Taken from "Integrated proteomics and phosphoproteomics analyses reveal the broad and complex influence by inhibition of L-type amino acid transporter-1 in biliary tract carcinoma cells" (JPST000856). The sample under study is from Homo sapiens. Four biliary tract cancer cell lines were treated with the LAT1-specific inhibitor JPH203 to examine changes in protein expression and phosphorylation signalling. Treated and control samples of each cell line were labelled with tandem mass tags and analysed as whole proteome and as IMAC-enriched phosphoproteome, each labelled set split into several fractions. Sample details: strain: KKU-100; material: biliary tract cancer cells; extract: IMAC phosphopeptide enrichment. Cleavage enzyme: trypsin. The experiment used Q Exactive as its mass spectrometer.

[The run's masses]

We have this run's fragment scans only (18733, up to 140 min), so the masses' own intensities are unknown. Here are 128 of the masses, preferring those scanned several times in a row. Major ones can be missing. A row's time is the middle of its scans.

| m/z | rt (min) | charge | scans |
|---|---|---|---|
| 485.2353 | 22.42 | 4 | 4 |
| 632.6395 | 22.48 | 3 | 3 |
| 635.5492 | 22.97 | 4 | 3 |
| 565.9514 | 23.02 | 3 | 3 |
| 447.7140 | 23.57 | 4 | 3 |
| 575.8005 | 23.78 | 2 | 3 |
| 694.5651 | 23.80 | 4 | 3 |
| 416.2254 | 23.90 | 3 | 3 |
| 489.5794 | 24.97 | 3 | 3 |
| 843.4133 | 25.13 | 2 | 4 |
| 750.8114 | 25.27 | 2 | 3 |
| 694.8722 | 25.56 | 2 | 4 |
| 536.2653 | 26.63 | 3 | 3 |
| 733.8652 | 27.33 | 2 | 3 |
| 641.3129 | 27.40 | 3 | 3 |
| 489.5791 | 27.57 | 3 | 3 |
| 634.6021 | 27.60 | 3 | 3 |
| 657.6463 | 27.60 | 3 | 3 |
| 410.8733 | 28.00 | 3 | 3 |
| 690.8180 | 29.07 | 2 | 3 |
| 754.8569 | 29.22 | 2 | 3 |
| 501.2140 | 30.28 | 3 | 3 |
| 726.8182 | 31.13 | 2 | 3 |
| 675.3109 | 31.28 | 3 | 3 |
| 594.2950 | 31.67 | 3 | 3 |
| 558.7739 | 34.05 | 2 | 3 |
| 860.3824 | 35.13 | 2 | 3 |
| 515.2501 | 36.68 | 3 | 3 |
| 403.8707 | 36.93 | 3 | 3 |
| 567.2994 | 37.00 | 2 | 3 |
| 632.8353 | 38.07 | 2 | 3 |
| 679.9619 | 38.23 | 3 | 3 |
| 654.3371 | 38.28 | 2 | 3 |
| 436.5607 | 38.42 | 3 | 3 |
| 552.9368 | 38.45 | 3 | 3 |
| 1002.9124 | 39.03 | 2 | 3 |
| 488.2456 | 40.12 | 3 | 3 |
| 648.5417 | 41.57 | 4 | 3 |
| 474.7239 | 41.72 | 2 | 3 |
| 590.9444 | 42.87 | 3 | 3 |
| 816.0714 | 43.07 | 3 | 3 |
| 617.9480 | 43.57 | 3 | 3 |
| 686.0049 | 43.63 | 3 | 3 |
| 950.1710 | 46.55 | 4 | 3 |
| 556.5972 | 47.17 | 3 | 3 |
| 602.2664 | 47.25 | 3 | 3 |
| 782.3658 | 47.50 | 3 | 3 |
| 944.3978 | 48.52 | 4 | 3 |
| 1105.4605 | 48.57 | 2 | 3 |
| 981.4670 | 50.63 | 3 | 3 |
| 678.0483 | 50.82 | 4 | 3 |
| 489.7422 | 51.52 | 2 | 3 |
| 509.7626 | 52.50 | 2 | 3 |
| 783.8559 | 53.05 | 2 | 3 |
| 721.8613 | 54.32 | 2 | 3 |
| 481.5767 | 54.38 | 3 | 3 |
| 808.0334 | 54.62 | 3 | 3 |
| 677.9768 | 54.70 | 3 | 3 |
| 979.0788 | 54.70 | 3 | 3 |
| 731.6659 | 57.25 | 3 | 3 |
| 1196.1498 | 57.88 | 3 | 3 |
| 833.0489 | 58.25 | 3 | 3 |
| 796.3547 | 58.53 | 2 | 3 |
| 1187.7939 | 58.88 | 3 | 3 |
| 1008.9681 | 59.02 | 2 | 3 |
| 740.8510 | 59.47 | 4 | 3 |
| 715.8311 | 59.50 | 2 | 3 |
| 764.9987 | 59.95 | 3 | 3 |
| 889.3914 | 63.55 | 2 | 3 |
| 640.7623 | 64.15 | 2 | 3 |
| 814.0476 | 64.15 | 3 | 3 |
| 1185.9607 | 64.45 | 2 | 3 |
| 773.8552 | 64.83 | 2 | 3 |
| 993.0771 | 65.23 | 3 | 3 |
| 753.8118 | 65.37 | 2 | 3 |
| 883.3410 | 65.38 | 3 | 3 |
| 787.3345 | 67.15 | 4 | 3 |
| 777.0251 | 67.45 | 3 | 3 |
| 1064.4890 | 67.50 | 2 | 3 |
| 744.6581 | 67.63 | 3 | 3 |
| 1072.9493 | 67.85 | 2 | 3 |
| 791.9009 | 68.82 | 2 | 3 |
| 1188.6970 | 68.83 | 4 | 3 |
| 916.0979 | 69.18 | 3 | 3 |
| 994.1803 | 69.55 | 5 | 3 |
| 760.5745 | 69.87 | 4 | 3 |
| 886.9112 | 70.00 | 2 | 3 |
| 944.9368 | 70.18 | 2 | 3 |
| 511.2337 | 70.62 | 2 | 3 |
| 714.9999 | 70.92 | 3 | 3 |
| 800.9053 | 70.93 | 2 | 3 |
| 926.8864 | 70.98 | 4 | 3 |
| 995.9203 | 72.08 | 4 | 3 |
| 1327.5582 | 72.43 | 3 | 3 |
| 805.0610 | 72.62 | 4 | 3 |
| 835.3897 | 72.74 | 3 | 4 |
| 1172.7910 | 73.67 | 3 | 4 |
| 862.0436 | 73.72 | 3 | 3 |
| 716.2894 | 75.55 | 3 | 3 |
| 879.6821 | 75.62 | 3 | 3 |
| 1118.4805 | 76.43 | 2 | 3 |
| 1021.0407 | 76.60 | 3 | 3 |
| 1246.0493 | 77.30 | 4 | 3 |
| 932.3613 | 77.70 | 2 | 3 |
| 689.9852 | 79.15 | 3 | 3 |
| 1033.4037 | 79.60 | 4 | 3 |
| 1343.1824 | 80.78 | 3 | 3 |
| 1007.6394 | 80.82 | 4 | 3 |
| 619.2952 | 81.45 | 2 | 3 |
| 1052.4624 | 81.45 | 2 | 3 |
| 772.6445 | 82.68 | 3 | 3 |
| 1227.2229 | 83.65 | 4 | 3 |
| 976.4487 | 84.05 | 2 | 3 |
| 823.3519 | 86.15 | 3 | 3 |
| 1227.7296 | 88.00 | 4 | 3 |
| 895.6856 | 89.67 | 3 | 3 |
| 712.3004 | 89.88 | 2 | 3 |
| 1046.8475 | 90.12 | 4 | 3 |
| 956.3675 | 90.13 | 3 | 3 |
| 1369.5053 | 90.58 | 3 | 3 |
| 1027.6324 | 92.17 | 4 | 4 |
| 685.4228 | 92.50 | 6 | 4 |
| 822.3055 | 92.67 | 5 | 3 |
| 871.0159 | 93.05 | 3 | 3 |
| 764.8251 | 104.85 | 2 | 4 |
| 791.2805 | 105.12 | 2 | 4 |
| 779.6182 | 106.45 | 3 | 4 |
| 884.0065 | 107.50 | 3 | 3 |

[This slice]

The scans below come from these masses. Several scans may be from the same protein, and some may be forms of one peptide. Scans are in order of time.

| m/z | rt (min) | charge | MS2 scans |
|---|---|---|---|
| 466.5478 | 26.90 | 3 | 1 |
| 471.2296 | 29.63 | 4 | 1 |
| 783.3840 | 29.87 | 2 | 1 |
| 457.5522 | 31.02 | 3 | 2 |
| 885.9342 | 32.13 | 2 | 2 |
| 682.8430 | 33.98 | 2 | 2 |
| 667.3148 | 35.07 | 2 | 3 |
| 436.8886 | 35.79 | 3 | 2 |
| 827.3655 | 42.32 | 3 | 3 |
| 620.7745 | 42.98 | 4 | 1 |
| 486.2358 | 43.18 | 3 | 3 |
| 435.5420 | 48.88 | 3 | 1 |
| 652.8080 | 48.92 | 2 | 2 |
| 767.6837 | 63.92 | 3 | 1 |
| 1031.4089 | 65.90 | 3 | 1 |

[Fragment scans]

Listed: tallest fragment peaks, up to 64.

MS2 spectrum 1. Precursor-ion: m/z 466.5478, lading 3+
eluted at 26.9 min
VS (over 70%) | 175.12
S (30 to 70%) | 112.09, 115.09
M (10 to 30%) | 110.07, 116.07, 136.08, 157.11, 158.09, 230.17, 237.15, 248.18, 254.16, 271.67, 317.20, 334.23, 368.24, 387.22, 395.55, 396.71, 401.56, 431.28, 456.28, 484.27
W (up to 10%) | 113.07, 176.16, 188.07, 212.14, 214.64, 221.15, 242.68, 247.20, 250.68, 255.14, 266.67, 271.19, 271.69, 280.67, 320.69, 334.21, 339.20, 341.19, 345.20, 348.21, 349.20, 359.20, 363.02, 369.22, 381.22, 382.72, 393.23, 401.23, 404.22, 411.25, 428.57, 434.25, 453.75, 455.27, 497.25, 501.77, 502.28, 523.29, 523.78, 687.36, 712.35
Best candidate: [+229.1629]-SRS[+79.9663]YS[+79.9663]PRR
Confidence: 55%
Could also be: [+229.1629]-SRSY[+79.9663]S[+79.9663]PRR (30%); [+229.1629]-SRS[+79.9663]Y[+79.9663]SPRR (10%)
Positional isomers that this scan does not fully resolve.
Source protein: Serine/arginine repetitive matrix protein 1 (SRRM1, Q8IYB3) (or a close relative)
Fragments explained for the first candidate:
  175.12 y1
  214.64 y3^2
  317.20 b1
  237.15 b2^2
  157.11 y1-H2O
  158.09 y1-NH3
  411.25 y3-NH3
  456.28 b2-NH3
  271.67 b3-H3PO4^2
  112.09 R-NH3 immonium
  136.08 Y immonium
  230.17 cleaved tag

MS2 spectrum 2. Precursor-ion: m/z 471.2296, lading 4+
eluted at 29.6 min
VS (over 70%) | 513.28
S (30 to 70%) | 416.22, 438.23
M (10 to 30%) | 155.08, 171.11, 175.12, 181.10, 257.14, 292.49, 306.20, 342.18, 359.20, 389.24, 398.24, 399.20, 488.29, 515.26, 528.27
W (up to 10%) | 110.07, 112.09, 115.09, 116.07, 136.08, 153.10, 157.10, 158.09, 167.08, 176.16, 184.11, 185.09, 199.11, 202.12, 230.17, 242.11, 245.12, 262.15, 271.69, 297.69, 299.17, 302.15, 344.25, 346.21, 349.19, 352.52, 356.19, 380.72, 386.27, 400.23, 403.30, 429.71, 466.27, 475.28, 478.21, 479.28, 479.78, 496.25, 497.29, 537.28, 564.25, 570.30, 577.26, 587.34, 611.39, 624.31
Best candidate: [+229.1629]-RRS[+79.9663]PS[+79.9663]PTPTPGPSR
Confidence: 80%
Could also be: [+229.1629]-RRS[+79.9663]PSPT[+79.9663]PTPGPSR (15%)
Positional isomers that this scan does not fully resolve.
Source protein: Histone H3-like centromeric protein A (CENPA, P49450)
Fragments explained for the first candidate:
  175.12 y1
  262.15 y2
  359.20 y3
  416.22 y4
  513.28 y5
  257.14 y5^2
  356.19 y7^2
  386.27 b1
  271.69 b2^2
  158.09 y1-NH3
  245.12 y2-NH3
  342.18 y3-NH3
  399.20 y4-NH3
  496.25 y5-NH3
  611.39 b3-H3PO4
  306.20 b3-H3PO4^2
  438.23 b5-H3PO4^2
  478.21 b5-H2O^2
  537.28 b7-H3PO4^2
  577.26 b7-H2O^2
  155.08 internal PG
  157.10 internal PS-CO
  167.08 internal PS-H2O
  171.11 internal PT-CO
  181.10 internal PT-H2O
  185.09 internal PS
  199.11 internal PT
  242.11 internal GPS
  112.09 R-NH3 immonium
  230.17 cleaved tag

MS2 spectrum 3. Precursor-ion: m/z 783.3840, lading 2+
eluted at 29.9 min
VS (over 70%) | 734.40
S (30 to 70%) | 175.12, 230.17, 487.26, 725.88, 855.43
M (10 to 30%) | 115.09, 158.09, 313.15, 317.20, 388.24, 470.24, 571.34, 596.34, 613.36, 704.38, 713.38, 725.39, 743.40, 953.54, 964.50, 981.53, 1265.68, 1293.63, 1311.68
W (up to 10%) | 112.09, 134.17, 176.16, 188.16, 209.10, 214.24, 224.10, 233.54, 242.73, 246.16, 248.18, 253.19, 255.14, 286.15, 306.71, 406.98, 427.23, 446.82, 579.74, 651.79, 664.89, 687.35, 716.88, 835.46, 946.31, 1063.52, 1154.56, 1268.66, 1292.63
Best candidate: [+229.1629]-SAS[+79.9663]RPAAEPSGAR
Confidence: 98%
Source protein: Protein FAM171A2 (FAM171A2, A8MVW0)
Peaks accounted for:
  175.12 y1
  246.16 y2
  487.26 y5
  687.35 y7
  855.43 y9
  317.20 b1
  388.24 b2
  158.09 y1-NH3
  286.15 y3-NH3
  470.24 y5-NH3
  613.36 b4-H3PO4
  981.53 b8-H3PO4
  734.40 parent-H3PO4^2
  313.15 internal PSGA
  112.09 R-NH3 immonium
  230.17 cleaved tag

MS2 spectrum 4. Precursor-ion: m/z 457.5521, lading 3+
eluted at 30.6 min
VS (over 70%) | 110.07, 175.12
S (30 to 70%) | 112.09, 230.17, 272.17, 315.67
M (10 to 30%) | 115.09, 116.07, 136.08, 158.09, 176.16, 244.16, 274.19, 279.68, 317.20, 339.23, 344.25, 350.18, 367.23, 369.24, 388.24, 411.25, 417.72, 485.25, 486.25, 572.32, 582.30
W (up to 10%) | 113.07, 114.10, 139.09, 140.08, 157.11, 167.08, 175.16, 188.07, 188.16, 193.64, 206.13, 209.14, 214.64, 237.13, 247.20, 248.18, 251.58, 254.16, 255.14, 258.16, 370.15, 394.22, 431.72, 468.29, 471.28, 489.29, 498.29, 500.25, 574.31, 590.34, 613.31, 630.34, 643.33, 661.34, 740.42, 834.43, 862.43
Best candidate: [+229.1629]-REDS[+79.9663]YHVR
Confidence: 99%
Source protein: Dual specificity protein kinase CLK2 (CLK2, P49760)
Peaks accounted for:
  175.12 y1
  274.19 y2
  411.25 y3
  206.13 y3^2
  574.31 y4
  193.64 b1^2
  258.16 b2^2
  630.34 b3
  315.67 b3^2
  157.11 y1-H2O
  158.09 y1-NH3
  394.22 y3-NH3
  643.33 y5-H3PO4
  498.29 b2-NH3
  613.31 b3-NH3
  350.18 b4-H3PO4^2
  862.43 b5-H3PO4
  431.72 b5-H3PO4^2
  500.25 b6-H3PO4^2
  209.14 internal HV-CO
  237.13 internal HV
  110.07 H immonium
  112.09 R-NH3 immonium
  136.08 Y immonium
  230.17 cleaved tag

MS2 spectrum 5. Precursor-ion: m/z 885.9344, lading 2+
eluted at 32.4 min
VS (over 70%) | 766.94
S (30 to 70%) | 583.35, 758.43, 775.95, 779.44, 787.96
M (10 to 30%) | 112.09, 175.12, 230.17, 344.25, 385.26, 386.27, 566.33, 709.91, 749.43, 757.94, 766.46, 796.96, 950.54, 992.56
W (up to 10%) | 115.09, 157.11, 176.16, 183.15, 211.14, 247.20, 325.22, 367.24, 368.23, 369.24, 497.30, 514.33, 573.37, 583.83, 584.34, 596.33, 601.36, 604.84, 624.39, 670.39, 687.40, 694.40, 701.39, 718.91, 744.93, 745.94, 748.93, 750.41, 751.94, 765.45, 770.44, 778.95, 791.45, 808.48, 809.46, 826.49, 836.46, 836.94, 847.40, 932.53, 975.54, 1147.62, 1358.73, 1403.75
Best candidate: [+229.1629]-RQS[+79.9663]PS[+79.9663]PSTRPIR
Confidence: 98%
Source protein: Serine/arginine repetitive matrix protein 1 (SRRM1, Q8IYB3)
Peaks accounted for:
  175.12 y1
  385.26 y3
  826.49 y7
  386.27 b1
  514.33 b2
  157.11 y1-H2O
  367.24 y3-H2O
  368.23 y3-NH3
  624.39 y5-H2O
  808.48 y7-H2O
  809.46 y7-NH3
  992.56 y9-H3PO4
  497.30 b2-NH3
  583.35 b3-H3PO4
  847.40 b5-H3PO4
  836.94 parent-H3PO4^2
  112.09 R-NH3 immonium
  230.17 cleaved tag

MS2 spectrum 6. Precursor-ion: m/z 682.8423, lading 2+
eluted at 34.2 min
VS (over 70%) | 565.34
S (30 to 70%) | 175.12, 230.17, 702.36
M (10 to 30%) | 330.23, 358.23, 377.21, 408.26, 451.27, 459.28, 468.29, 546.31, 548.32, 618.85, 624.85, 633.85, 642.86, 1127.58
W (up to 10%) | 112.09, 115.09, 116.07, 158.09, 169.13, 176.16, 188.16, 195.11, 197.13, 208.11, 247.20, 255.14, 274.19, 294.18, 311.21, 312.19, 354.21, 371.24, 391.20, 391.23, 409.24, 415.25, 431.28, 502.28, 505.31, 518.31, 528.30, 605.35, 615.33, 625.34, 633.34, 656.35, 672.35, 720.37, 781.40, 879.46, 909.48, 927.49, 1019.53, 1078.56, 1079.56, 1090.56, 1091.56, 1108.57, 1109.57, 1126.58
Best candidate: [+229.1629]-QTSSS[+79.9663]PPPVR
Confidence: 98%
Source protein: Serine/arginine repetitive matrix protein 1 (SRRM1, Q8IYB3)
Peaks accounted for:
  175.12 y1
  274.19 y2
  371.24 y3
  468.29 y4
  565.34 y5
  358.23 b1
  459.28 b2
  546.31 b3
  633.34 b4
  158.09 y1-NH3
  354.21 y3-NH3
  451.27 y4-NH3
  548.32 y5-NH3
  909.48 y9-H3PO4
  528.30 b3-H2O
  615.33 b4-H2O
  702.36 b5-H3PO4
  330.23 a1
  431.28 a2
  518.31 a3
  605.35 a4
  633.85 parent-H3PO4^2
  169.13 internal PV-CO
  195.11 internal PP
  197.13 internal PV
  294.18 internal PPV
  391.23 internal PPPV
  112.09 R-NH3 immonium
  230.17 cleaved tag

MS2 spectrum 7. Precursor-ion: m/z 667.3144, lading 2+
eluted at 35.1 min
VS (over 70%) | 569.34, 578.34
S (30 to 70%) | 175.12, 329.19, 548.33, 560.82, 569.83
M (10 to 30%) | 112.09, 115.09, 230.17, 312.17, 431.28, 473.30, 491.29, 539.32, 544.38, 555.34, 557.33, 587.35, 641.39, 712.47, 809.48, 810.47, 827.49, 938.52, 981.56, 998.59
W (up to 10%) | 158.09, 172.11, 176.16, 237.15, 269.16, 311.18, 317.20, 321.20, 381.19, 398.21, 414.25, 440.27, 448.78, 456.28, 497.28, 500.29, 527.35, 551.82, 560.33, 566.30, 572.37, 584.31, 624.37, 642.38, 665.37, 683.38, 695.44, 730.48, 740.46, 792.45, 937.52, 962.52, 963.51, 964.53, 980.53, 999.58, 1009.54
Best candidate: [+229.1629]-SRVS[+79.9663]VS[+79.9663]PGR
Confidence: 99%
Source protein: Serine/arginine repetitive matrix protein 1 (SRRM1, Q8IYB3)
Peaks accounted for:
  175.12 y1
  329.19 y3
  317.20 b1
  473.30 b2
  572.37 b3
  158.09 y1-NH3
  311.18 y3-H2O
  312.17 y3-NH3
  398.21 y4-H3PO4
  497.28 y5-H3PO4
  456.28 b2-NH3
  555.34 b3-NH3
  641.39 b4-H3PO4
  321.20 b4-H3PO4^2
  740.46 b5-H3PO4
  544.38 a3
  112.09 R-NH3 immonium
  230.17 cleaved tag

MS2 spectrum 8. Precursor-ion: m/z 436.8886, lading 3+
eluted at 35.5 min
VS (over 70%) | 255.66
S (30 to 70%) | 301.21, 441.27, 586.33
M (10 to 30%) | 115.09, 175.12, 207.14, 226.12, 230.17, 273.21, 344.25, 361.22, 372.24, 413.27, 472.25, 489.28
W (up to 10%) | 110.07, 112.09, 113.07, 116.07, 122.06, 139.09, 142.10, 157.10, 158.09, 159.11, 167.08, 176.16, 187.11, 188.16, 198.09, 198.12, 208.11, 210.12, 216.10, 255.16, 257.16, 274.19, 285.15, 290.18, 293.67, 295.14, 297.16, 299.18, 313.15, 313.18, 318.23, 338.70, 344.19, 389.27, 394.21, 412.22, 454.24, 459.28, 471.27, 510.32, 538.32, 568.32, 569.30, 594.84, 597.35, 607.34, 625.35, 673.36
Best candidate: [+229.1629]-AAS[+79.9663]PSPQSVR
Confidence: 90%
Could also be: [+229.1629]-AASPS[+79.9663]PQSVR (10%)
Positional isomers that this scan does not fully resolve.
Source protein: Serine/arginine repetitive matrix protein 1 (SRRM1, Q8IYB3)
Fragments explained for the first candidate:
  175.12 y1
  274.19 y2
  361.22 y3
  489.28 y4
  586.33 y5
  293.67 y5^2
  673.36 y6
  301.21 b1
  372.24 b2
  158.09 y1-NH3
  257.16 y2-NH3
  344.19 y3-NH3
  471.27 y4-H2O
  472.25 y4-NH3
  568.32 y5-H2O
  569.30 y5-NH3
  285.15 y5-NH3^2
  441.27 b3-H3PO4
  538.32 b4-H3PO4
  625.35 b5-H3PO4
  273.21 a1
  344.25 a2
  159.11 internal SV-CO
  187.11 internal SV
  198.09 internal QS-H2O
  198.12 internal PQ-CO
  216.10 internal QS
  226.12 internal PQ
  295.14 internal SPQ-H2O
  313.15 internal SPQ
  412.22 internal PQSV
  112.09 R-NH3 immonium
  230.17 cleaved tag

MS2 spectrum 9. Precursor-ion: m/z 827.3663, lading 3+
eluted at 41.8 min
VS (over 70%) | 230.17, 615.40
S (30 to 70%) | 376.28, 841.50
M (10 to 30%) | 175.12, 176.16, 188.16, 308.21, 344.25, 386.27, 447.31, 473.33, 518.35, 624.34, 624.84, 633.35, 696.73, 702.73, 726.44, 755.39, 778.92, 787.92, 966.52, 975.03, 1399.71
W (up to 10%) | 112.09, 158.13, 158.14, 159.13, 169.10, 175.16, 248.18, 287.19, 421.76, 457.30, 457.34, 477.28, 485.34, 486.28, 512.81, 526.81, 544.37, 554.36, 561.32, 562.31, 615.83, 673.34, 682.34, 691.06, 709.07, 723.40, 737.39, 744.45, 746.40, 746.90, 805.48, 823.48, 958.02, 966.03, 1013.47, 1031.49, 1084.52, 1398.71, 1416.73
Best candidate: [+229.1629]-RVS[+79.9663]S[+79.9663]SRS[+79.9663]VSGS[+79.9663]PEPAAK[+229.1629]
Confidence: 10%
Could also be: [+229.1629]-RVS[+79.9663]SS[+79.9663]RS[+79.9663]VSGS[+79.9663]PEPAAK[+229.1629] (10%); [+229.1629]-RVS[+79.9663]S[+79.9663]S[+79.9663]RSVSGS[+79.9663]PEPAAK[+229.1629] (10%); [+229.1629]-RVS[+79.9663]SS[+79.9663]RSVS[+79.9663]GS[+79.9663]PEPAAK[+229.1629] (10%)
Positional isomers that this scan does not fully resolve.
Source protein: Serine/arginine repetitive matrix protein 1 (SRRM1, Q8IYB3), if the peptide is right
Fragments explained for the first candidate:
  376.28 y1
  447.31 y2
  518.35 y3
  615.40 y4
  308.21 y4^2
  744.45 y5
  841.50 y6
  386.27 b1
  485.34 b2
  726.44 y5-H2O
  823.48 y6-H2O
  554.36 b3-H3PO4
  457.34 a2
  624.34 a3
  112.09 R-NH3 immonium
  230.17 cleaved tag

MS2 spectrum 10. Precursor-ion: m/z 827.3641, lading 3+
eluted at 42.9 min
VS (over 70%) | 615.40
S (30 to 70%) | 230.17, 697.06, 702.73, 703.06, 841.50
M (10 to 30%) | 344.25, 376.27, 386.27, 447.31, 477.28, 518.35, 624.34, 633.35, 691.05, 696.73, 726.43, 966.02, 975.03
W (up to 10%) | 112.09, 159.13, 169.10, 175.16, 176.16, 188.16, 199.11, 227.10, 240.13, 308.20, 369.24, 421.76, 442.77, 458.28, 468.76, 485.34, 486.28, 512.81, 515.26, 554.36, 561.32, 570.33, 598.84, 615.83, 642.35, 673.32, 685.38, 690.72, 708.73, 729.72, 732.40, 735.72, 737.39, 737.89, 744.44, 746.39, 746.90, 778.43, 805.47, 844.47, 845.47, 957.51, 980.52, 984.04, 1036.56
Best candidate: [+229.1629]-RVS[+79.9663]SSRS[+79.9663]VS[+79.9663]GS[+79.9663]PEPAAK[+229.1629]
Confidence: 30%
Could also be: [+229.1629]-RVSS[+79.9663]SRS[+79.9663]VS[+79.9663]GS[+79.9663]PEPAAK[+229.1629] (20%); [+229.1629]-RVSSS[+79.9663]RS[+79.9663]VS[+79.9663]GS[+79.9663]PEPAAK[+229.1629] (15%)
Positional isomers that this scan does not fully resolve.
Source protein: Serine/arginine repetitive matrix protein 1 (SRRM1, Q8IYB3), if the peptide is right
Fragments explained for the first candidate:
  376.27 y1
  447.31 y2
  518.35 y3
  615.40 y4
  308.20 y4^2
  744.44 y5
  841.50 y6
  386.27 b1
  485.34 b2
  726.43 y5-H2O
  554.36 b3-H3PO4
  442.77 b6-H3PO4^2
  624.34 a3
  240.13 internal PAA
  112.09 R-NH3 immonium
  230.17 cleaved tag

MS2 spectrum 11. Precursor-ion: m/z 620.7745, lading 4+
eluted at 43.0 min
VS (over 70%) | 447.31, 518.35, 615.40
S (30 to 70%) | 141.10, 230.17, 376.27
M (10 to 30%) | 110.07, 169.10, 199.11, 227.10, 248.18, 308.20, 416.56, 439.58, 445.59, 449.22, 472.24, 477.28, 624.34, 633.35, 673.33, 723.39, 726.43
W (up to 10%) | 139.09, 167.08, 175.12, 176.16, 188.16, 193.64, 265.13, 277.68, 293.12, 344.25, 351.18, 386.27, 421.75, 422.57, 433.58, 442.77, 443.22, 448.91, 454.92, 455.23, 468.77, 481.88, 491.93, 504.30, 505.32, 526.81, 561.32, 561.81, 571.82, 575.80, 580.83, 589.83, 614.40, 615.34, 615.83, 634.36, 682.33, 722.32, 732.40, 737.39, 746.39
Best candidate: [+229.1629]-RVS[+79.9663]SSRS[+79.9663]VS[+79.9663]GS[+79.9663]PEPAAK[+229.1629]
Confidence: 50%
Could also be: [+229.1629]-RVS[+79.9663]SS[+79.9663]RSVS[+79.9663]GS[+79.9663]PEPAAK[+229.1629] (10%); [+229.1629]-RVS[+79.9663]S[+79.9663]SRSVS[+79.9663]GS[+79.9663]PEPAAK[+229.1629] (5%); [+229.1629]-RVSS[+79.9663]SRS[+79.9663]VS[+79.9663]GS[+79.9663]PEPAAK[+229.1629] (5%)
Positional isomers that this scan does not fully resolve.
Source protein: Serine/arginine repetitive matrix protein 1 (SRRM1, Q8IYB3), if the peptide is right
Fragments explained for the first candidate:
  376.27 y1
  447.31 y2
  518.35 y3
  615.40 y4
  308.20 y4^2
  386.27 b1
  193.64 b1^2
  726.43 y5-H2O
  277.68 b3-H3PO4^2
  442.77 b6-H3PO4^2
  575.80 b8-H3PO4^2
  624.34 a3
  141.10 internal PA-CO
  169.10 internal PA
  199.11 internal PE-CO
  227.10 internal PE
  230.17 cleaved tag

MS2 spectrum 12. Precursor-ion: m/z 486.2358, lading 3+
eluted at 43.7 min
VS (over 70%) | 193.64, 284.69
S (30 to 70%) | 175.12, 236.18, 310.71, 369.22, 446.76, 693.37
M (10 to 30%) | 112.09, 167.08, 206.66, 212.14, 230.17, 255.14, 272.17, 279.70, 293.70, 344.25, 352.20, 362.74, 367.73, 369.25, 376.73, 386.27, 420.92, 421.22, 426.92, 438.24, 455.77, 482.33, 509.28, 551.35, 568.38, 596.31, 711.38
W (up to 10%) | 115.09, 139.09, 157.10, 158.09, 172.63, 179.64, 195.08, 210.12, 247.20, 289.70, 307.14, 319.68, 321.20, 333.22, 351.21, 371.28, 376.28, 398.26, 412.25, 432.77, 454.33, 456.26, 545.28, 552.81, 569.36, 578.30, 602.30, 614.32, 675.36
Best candidate: [+229.1629]-RLS[+79.9663]PSAS[+79.9663]PPR
Confidence: 98%
Source protein: Serine/arginine repetitive matrix protein 1 (SRRM1, Q8IYB3)
Peaks accounted for:
  175.12 y1
  272.17 y2
  369.22 y3
  386.27 b1
  193.64 b1^2
  158.09 y1-NH3
  255.14 y2-NH3
  351.21 y3-H2O
  352.20 y3-NH3
  438.24 y4-H3PO4
  509.28 y5-H3PO4
  596.31 y6-H3PO4
  693.37 y7-H3PO4
  482.33 b2-NH3
  568.38 b3-H3PO4
  284.69 b3-H3PO4^2
  333.22 b4-H3PO4^2
  376.73 b5-H3PO4^2
  412.25 b6-H3PO4^2
  112.09 R-NH3 immonium
  230.17 cleaved tag

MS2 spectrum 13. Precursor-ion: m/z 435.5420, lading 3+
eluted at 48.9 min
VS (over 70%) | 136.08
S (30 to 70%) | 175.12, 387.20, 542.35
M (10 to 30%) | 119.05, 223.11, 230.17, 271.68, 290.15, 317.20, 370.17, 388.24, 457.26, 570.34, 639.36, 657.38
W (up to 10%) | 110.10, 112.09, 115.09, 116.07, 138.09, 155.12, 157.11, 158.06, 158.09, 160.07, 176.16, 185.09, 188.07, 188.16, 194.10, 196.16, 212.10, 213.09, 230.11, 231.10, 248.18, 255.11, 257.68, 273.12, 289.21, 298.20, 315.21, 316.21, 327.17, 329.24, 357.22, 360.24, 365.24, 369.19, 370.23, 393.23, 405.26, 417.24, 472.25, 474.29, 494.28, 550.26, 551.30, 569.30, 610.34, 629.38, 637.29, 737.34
Best candidate: [+229.1629]-SAS[+79.9663]LSYPDR
Confidence: 99%
Source protein: Metal transporter CNNM4 (CNNM4, Q6P4Q7)
Peaks accounted for:
  175.12 y1
  290.15 y2
  387.20 y3
  194.10 y3^2
  550.26 y4
  637.29 y5
  317.20 b1
  388.24 b2
  157.11 y1-H2O
  158.09 y1-NH3
  273.12 y2-NH3
  369.19 y3-H2O
  370.17 y3-NH3
  370.23 b2-H2O
  457.26 b3-H3PO4
  570.34 b4-H3PO4
  657.38 b5-H3PO4
  737.34 b5-H2O
  289.21 a1
  360.24 a2
  185.09 internal PD-CO
  213.09 internal PD
  112.09 R-NH3 immonium
  136.08 Y immonium
  230.17 cleaved tag

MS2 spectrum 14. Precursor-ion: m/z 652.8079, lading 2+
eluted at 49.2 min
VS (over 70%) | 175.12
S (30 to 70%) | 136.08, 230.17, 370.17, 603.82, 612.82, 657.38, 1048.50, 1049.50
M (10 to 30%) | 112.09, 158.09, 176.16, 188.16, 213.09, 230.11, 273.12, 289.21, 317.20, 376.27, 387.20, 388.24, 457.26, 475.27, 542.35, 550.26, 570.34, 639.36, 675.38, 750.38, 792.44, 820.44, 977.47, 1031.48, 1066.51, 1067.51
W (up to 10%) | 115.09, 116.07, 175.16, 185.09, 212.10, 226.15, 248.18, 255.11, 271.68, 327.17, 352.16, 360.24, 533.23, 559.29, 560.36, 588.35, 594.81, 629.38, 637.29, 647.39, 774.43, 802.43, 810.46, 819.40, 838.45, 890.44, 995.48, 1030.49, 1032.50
Same neutral mass as scan 13, at another charge and at about the same time. Recurring here: that scan's b1, b2, y1, y3, y4 and y5.
Best candidate: [+229.1629]-SAS[+79.9663]LSYPDR
Confidence: 75%
Could also be: [+229.1629]-SASLS[+79.9663]YPDR (20%)
Positional isomers that this scan does not fully resolve.
Source protein: Metal transporter CNNM4 (CNNM4, Q6P4Q7)
Fragments explained for the first candidate:
  175.12 y1
  387.20 y3
  550.26 y4
  637.29 y5
  750.38 y6
  317.20 b1
  388.24 b2
  158.09 y1-NH3
  273.12 y2-NH3
  370.17 y3-NH3
  533.23 y4-NH3
  819.40 y7-H3PO4
  890.44 y8-H3PO4
  457.26 b3-H3PO4
  570.34 b4-H3PO4
  657.38 b5-H3PO4
  820.44 b6-H3PO4
  289.21 a1
  360.24 a2
  603.82 parent-H3PO4^2
  185.09 internal PD-CO
  213.09 internal PD
  112.09 R-NH3 immonium
  136.08 Y immonium
  230.17 cleaved tag

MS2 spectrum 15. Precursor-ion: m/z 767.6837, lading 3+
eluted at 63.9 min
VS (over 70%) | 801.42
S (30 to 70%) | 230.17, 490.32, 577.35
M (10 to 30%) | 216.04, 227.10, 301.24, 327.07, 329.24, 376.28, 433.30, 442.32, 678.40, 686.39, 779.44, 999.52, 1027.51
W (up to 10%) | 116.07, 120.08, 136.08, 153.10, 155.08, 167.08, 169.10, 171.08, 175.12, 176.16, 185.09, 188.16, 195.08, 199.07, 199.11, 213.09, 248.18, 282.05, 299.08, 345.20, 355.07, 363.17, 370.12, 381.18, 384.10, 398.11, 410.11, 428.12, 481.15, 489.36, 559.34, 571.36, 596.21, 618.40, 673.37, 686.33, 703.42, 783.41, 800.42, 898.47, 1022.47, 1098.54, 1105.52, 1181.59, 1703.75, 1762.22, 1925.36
Best candidate: [+229.1629]-VLEDDPEAT[+79.9663]Y[+79.9663]TTSGGK[+229.1629]
Confidence: 98%
Source protein: Ephrin type-A receptor 2 (EPHA2, P29317)
Peaks accounted for:
  376.28 y1
  433.30 y2
  490.32 y3
  577.35 y4
  678.40 y5
  779.44 y6
  1022.47 y7
  329.24 b1
  442.32 b2
  571.36 b3
  686.39 b4
  801.42 b5
  898.47 b6
  1027.51 b7
  1098.54 b8
  559.34 y4-H2O
  783.41 b5-H2O
  1181.59 b9-H3PO4
  301.24 a1
  999.52 a7
  185.09 internal DP-CO
  199.11 internal PE-CO
  213.09 internal DP
  227.10 internal PE
  136.08 Y immonium
  216.04 Y(ph) immonium
  230.17 cleaved tag

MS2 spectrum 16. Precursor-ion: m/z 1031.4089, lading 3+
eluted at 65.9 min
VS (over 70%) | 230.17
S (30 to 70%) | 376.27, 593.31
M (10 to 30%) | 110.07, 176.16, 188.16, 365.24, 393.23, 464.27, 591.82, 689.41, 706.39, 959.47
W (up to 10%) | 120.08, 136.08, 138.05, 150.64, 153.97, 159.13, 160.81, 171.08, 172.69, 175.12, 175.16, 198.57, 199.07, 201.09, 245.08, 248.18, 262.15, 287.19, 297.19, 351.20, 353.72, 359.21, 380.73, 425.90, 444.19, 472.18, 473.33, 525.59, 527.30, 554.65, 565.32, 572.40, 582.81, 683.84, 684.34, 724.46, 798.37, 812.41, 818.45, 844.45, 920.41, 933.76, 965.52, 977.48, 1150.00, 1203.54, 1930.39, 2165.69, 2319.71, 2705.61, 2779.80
Best candidate: [+229.1629]-YAEIS[+79.9663]S[+79.9663]DEDNDS[+79.9663]DEAFESSRK[+229.1629]
Confidence: 85%
Source protein: Nipped-B-like protein (NIPBL, Q6KC79)
Peaks accounted for:
  376.27 y1
  353.72 y4^2
  527.30 y7^2
  591.82 y8^2
  393.23 b1
  464.27 b2
  593.31 b3
  706.39 b4
  689.41 y4-NH3
  818.45 y5-NH3
  965.52 y6-NH3
  582.81 y8-H2O^2
  683.84 y10-H3PO4^2
  798.37 y12-H3PO4^2
  920.41 y14-H3PO4^2
  365.24 a1
  565.32 a3
  201.09 internal AE
  245.08 internal DE
  120.08 F immonium
  136.08 Y immonium
  230.17 cleaved tag
  684.34 y10-H3PO4^2 M+1

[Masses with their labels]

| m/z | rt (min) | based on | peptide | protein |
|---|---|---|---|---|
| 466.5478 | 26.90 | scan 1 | [+229.1629]-SRS[+79.9663]YS[+79.9663]PRR (site uncertain) | SRRM1 (or a close relative) |
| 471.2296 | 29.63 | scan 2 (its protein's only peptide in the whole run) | [+229.1629]-RRS[+79.9663]PS[+79.9663]PTPTPGPSR (site uncertain) | CENPA (rests on one peptide) |
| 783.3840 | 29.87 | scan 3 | [+229.1629]-SAS[+79.9663]RPAAEPSGAR | FAM171A2 |
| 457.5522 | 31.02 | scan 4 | [+229.1629]-REDS[+79.9663]YHVR | CLK2 |
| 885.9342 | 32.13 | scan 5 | [+229.1629]-RQS[+79.9663]PS[+79.9663]PSTRPIR | SRRM1 |
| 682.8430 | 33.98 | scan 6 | [+229.1629]-QTSSS[+79.9663]PPPVR | SRRM1 |
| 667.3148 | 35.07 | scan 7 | [+229.1629]-SRVS[+79.9663]VS[+79.9663]PGR | SRRM1 |
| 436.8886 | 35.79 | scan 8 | [+229.1629]-AAS[+79.9663]PSPQSVR (site uncertain) | SRRM1 |
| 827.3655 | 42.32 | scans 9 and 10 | [+229.1629]-RVS[+79.9663]SSRS[+79.9663]VS[+79.9663]GS[+79.9663]PEPAAK[+229.1629] (only a guess) | SRRM1, if the peptide is right |
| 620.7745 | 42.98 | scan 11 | [+229.1629]-RVS[+79.9663]SSRS[+79.9663]VS[+79.9663]GS[+79.9663]PEPAAK[+229.1629] (uncertain) | SRRM1, if the peptide is right |
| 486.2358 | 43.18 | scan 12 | [+229.1629]-RLS[+79.9663]PSAS[+79.9663]PPR | SRRM1 |
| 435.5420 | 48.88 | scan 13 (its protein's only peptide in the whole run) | [+229.1629]-SAS[+79.9663]LSYPDR | CNNM4 (rests on one peptide) |
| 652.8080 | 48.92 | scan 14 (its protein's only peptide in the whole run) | [+229.1629]-SAS[+79.9663]LSYPDR (site uncertain) | CNNM4 (rests on one peptide) |
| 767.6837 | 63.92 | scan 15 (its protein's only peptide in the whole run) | [+229.1629]-VLEDDPEAT[+79.9663]Y[+79.9663]TTSGGK[+229.1629] | EPHA2 (rests on one peptide) |
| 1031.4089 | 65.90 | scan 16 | [+229.1629]-YAEIS[+79.9663]S[+79.9663]DEDNDS[+79.9663]DEAFESSRK[+229.1629] | NIPBL |

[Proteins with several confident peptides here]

- Scans 1, 5, 6, 7, 8 and 12: 6 peptides of Serine/arginine repetitive matrix protein 1 (SRRM1, Q8IYB3). These scans cover residues 306-313, 387-396, 426-434, 692-701, 711-722 and 736-745 of its 904 residues. 1 of the peptides could also come from a close relative. Scans 9, 10 and 11 may belong here too.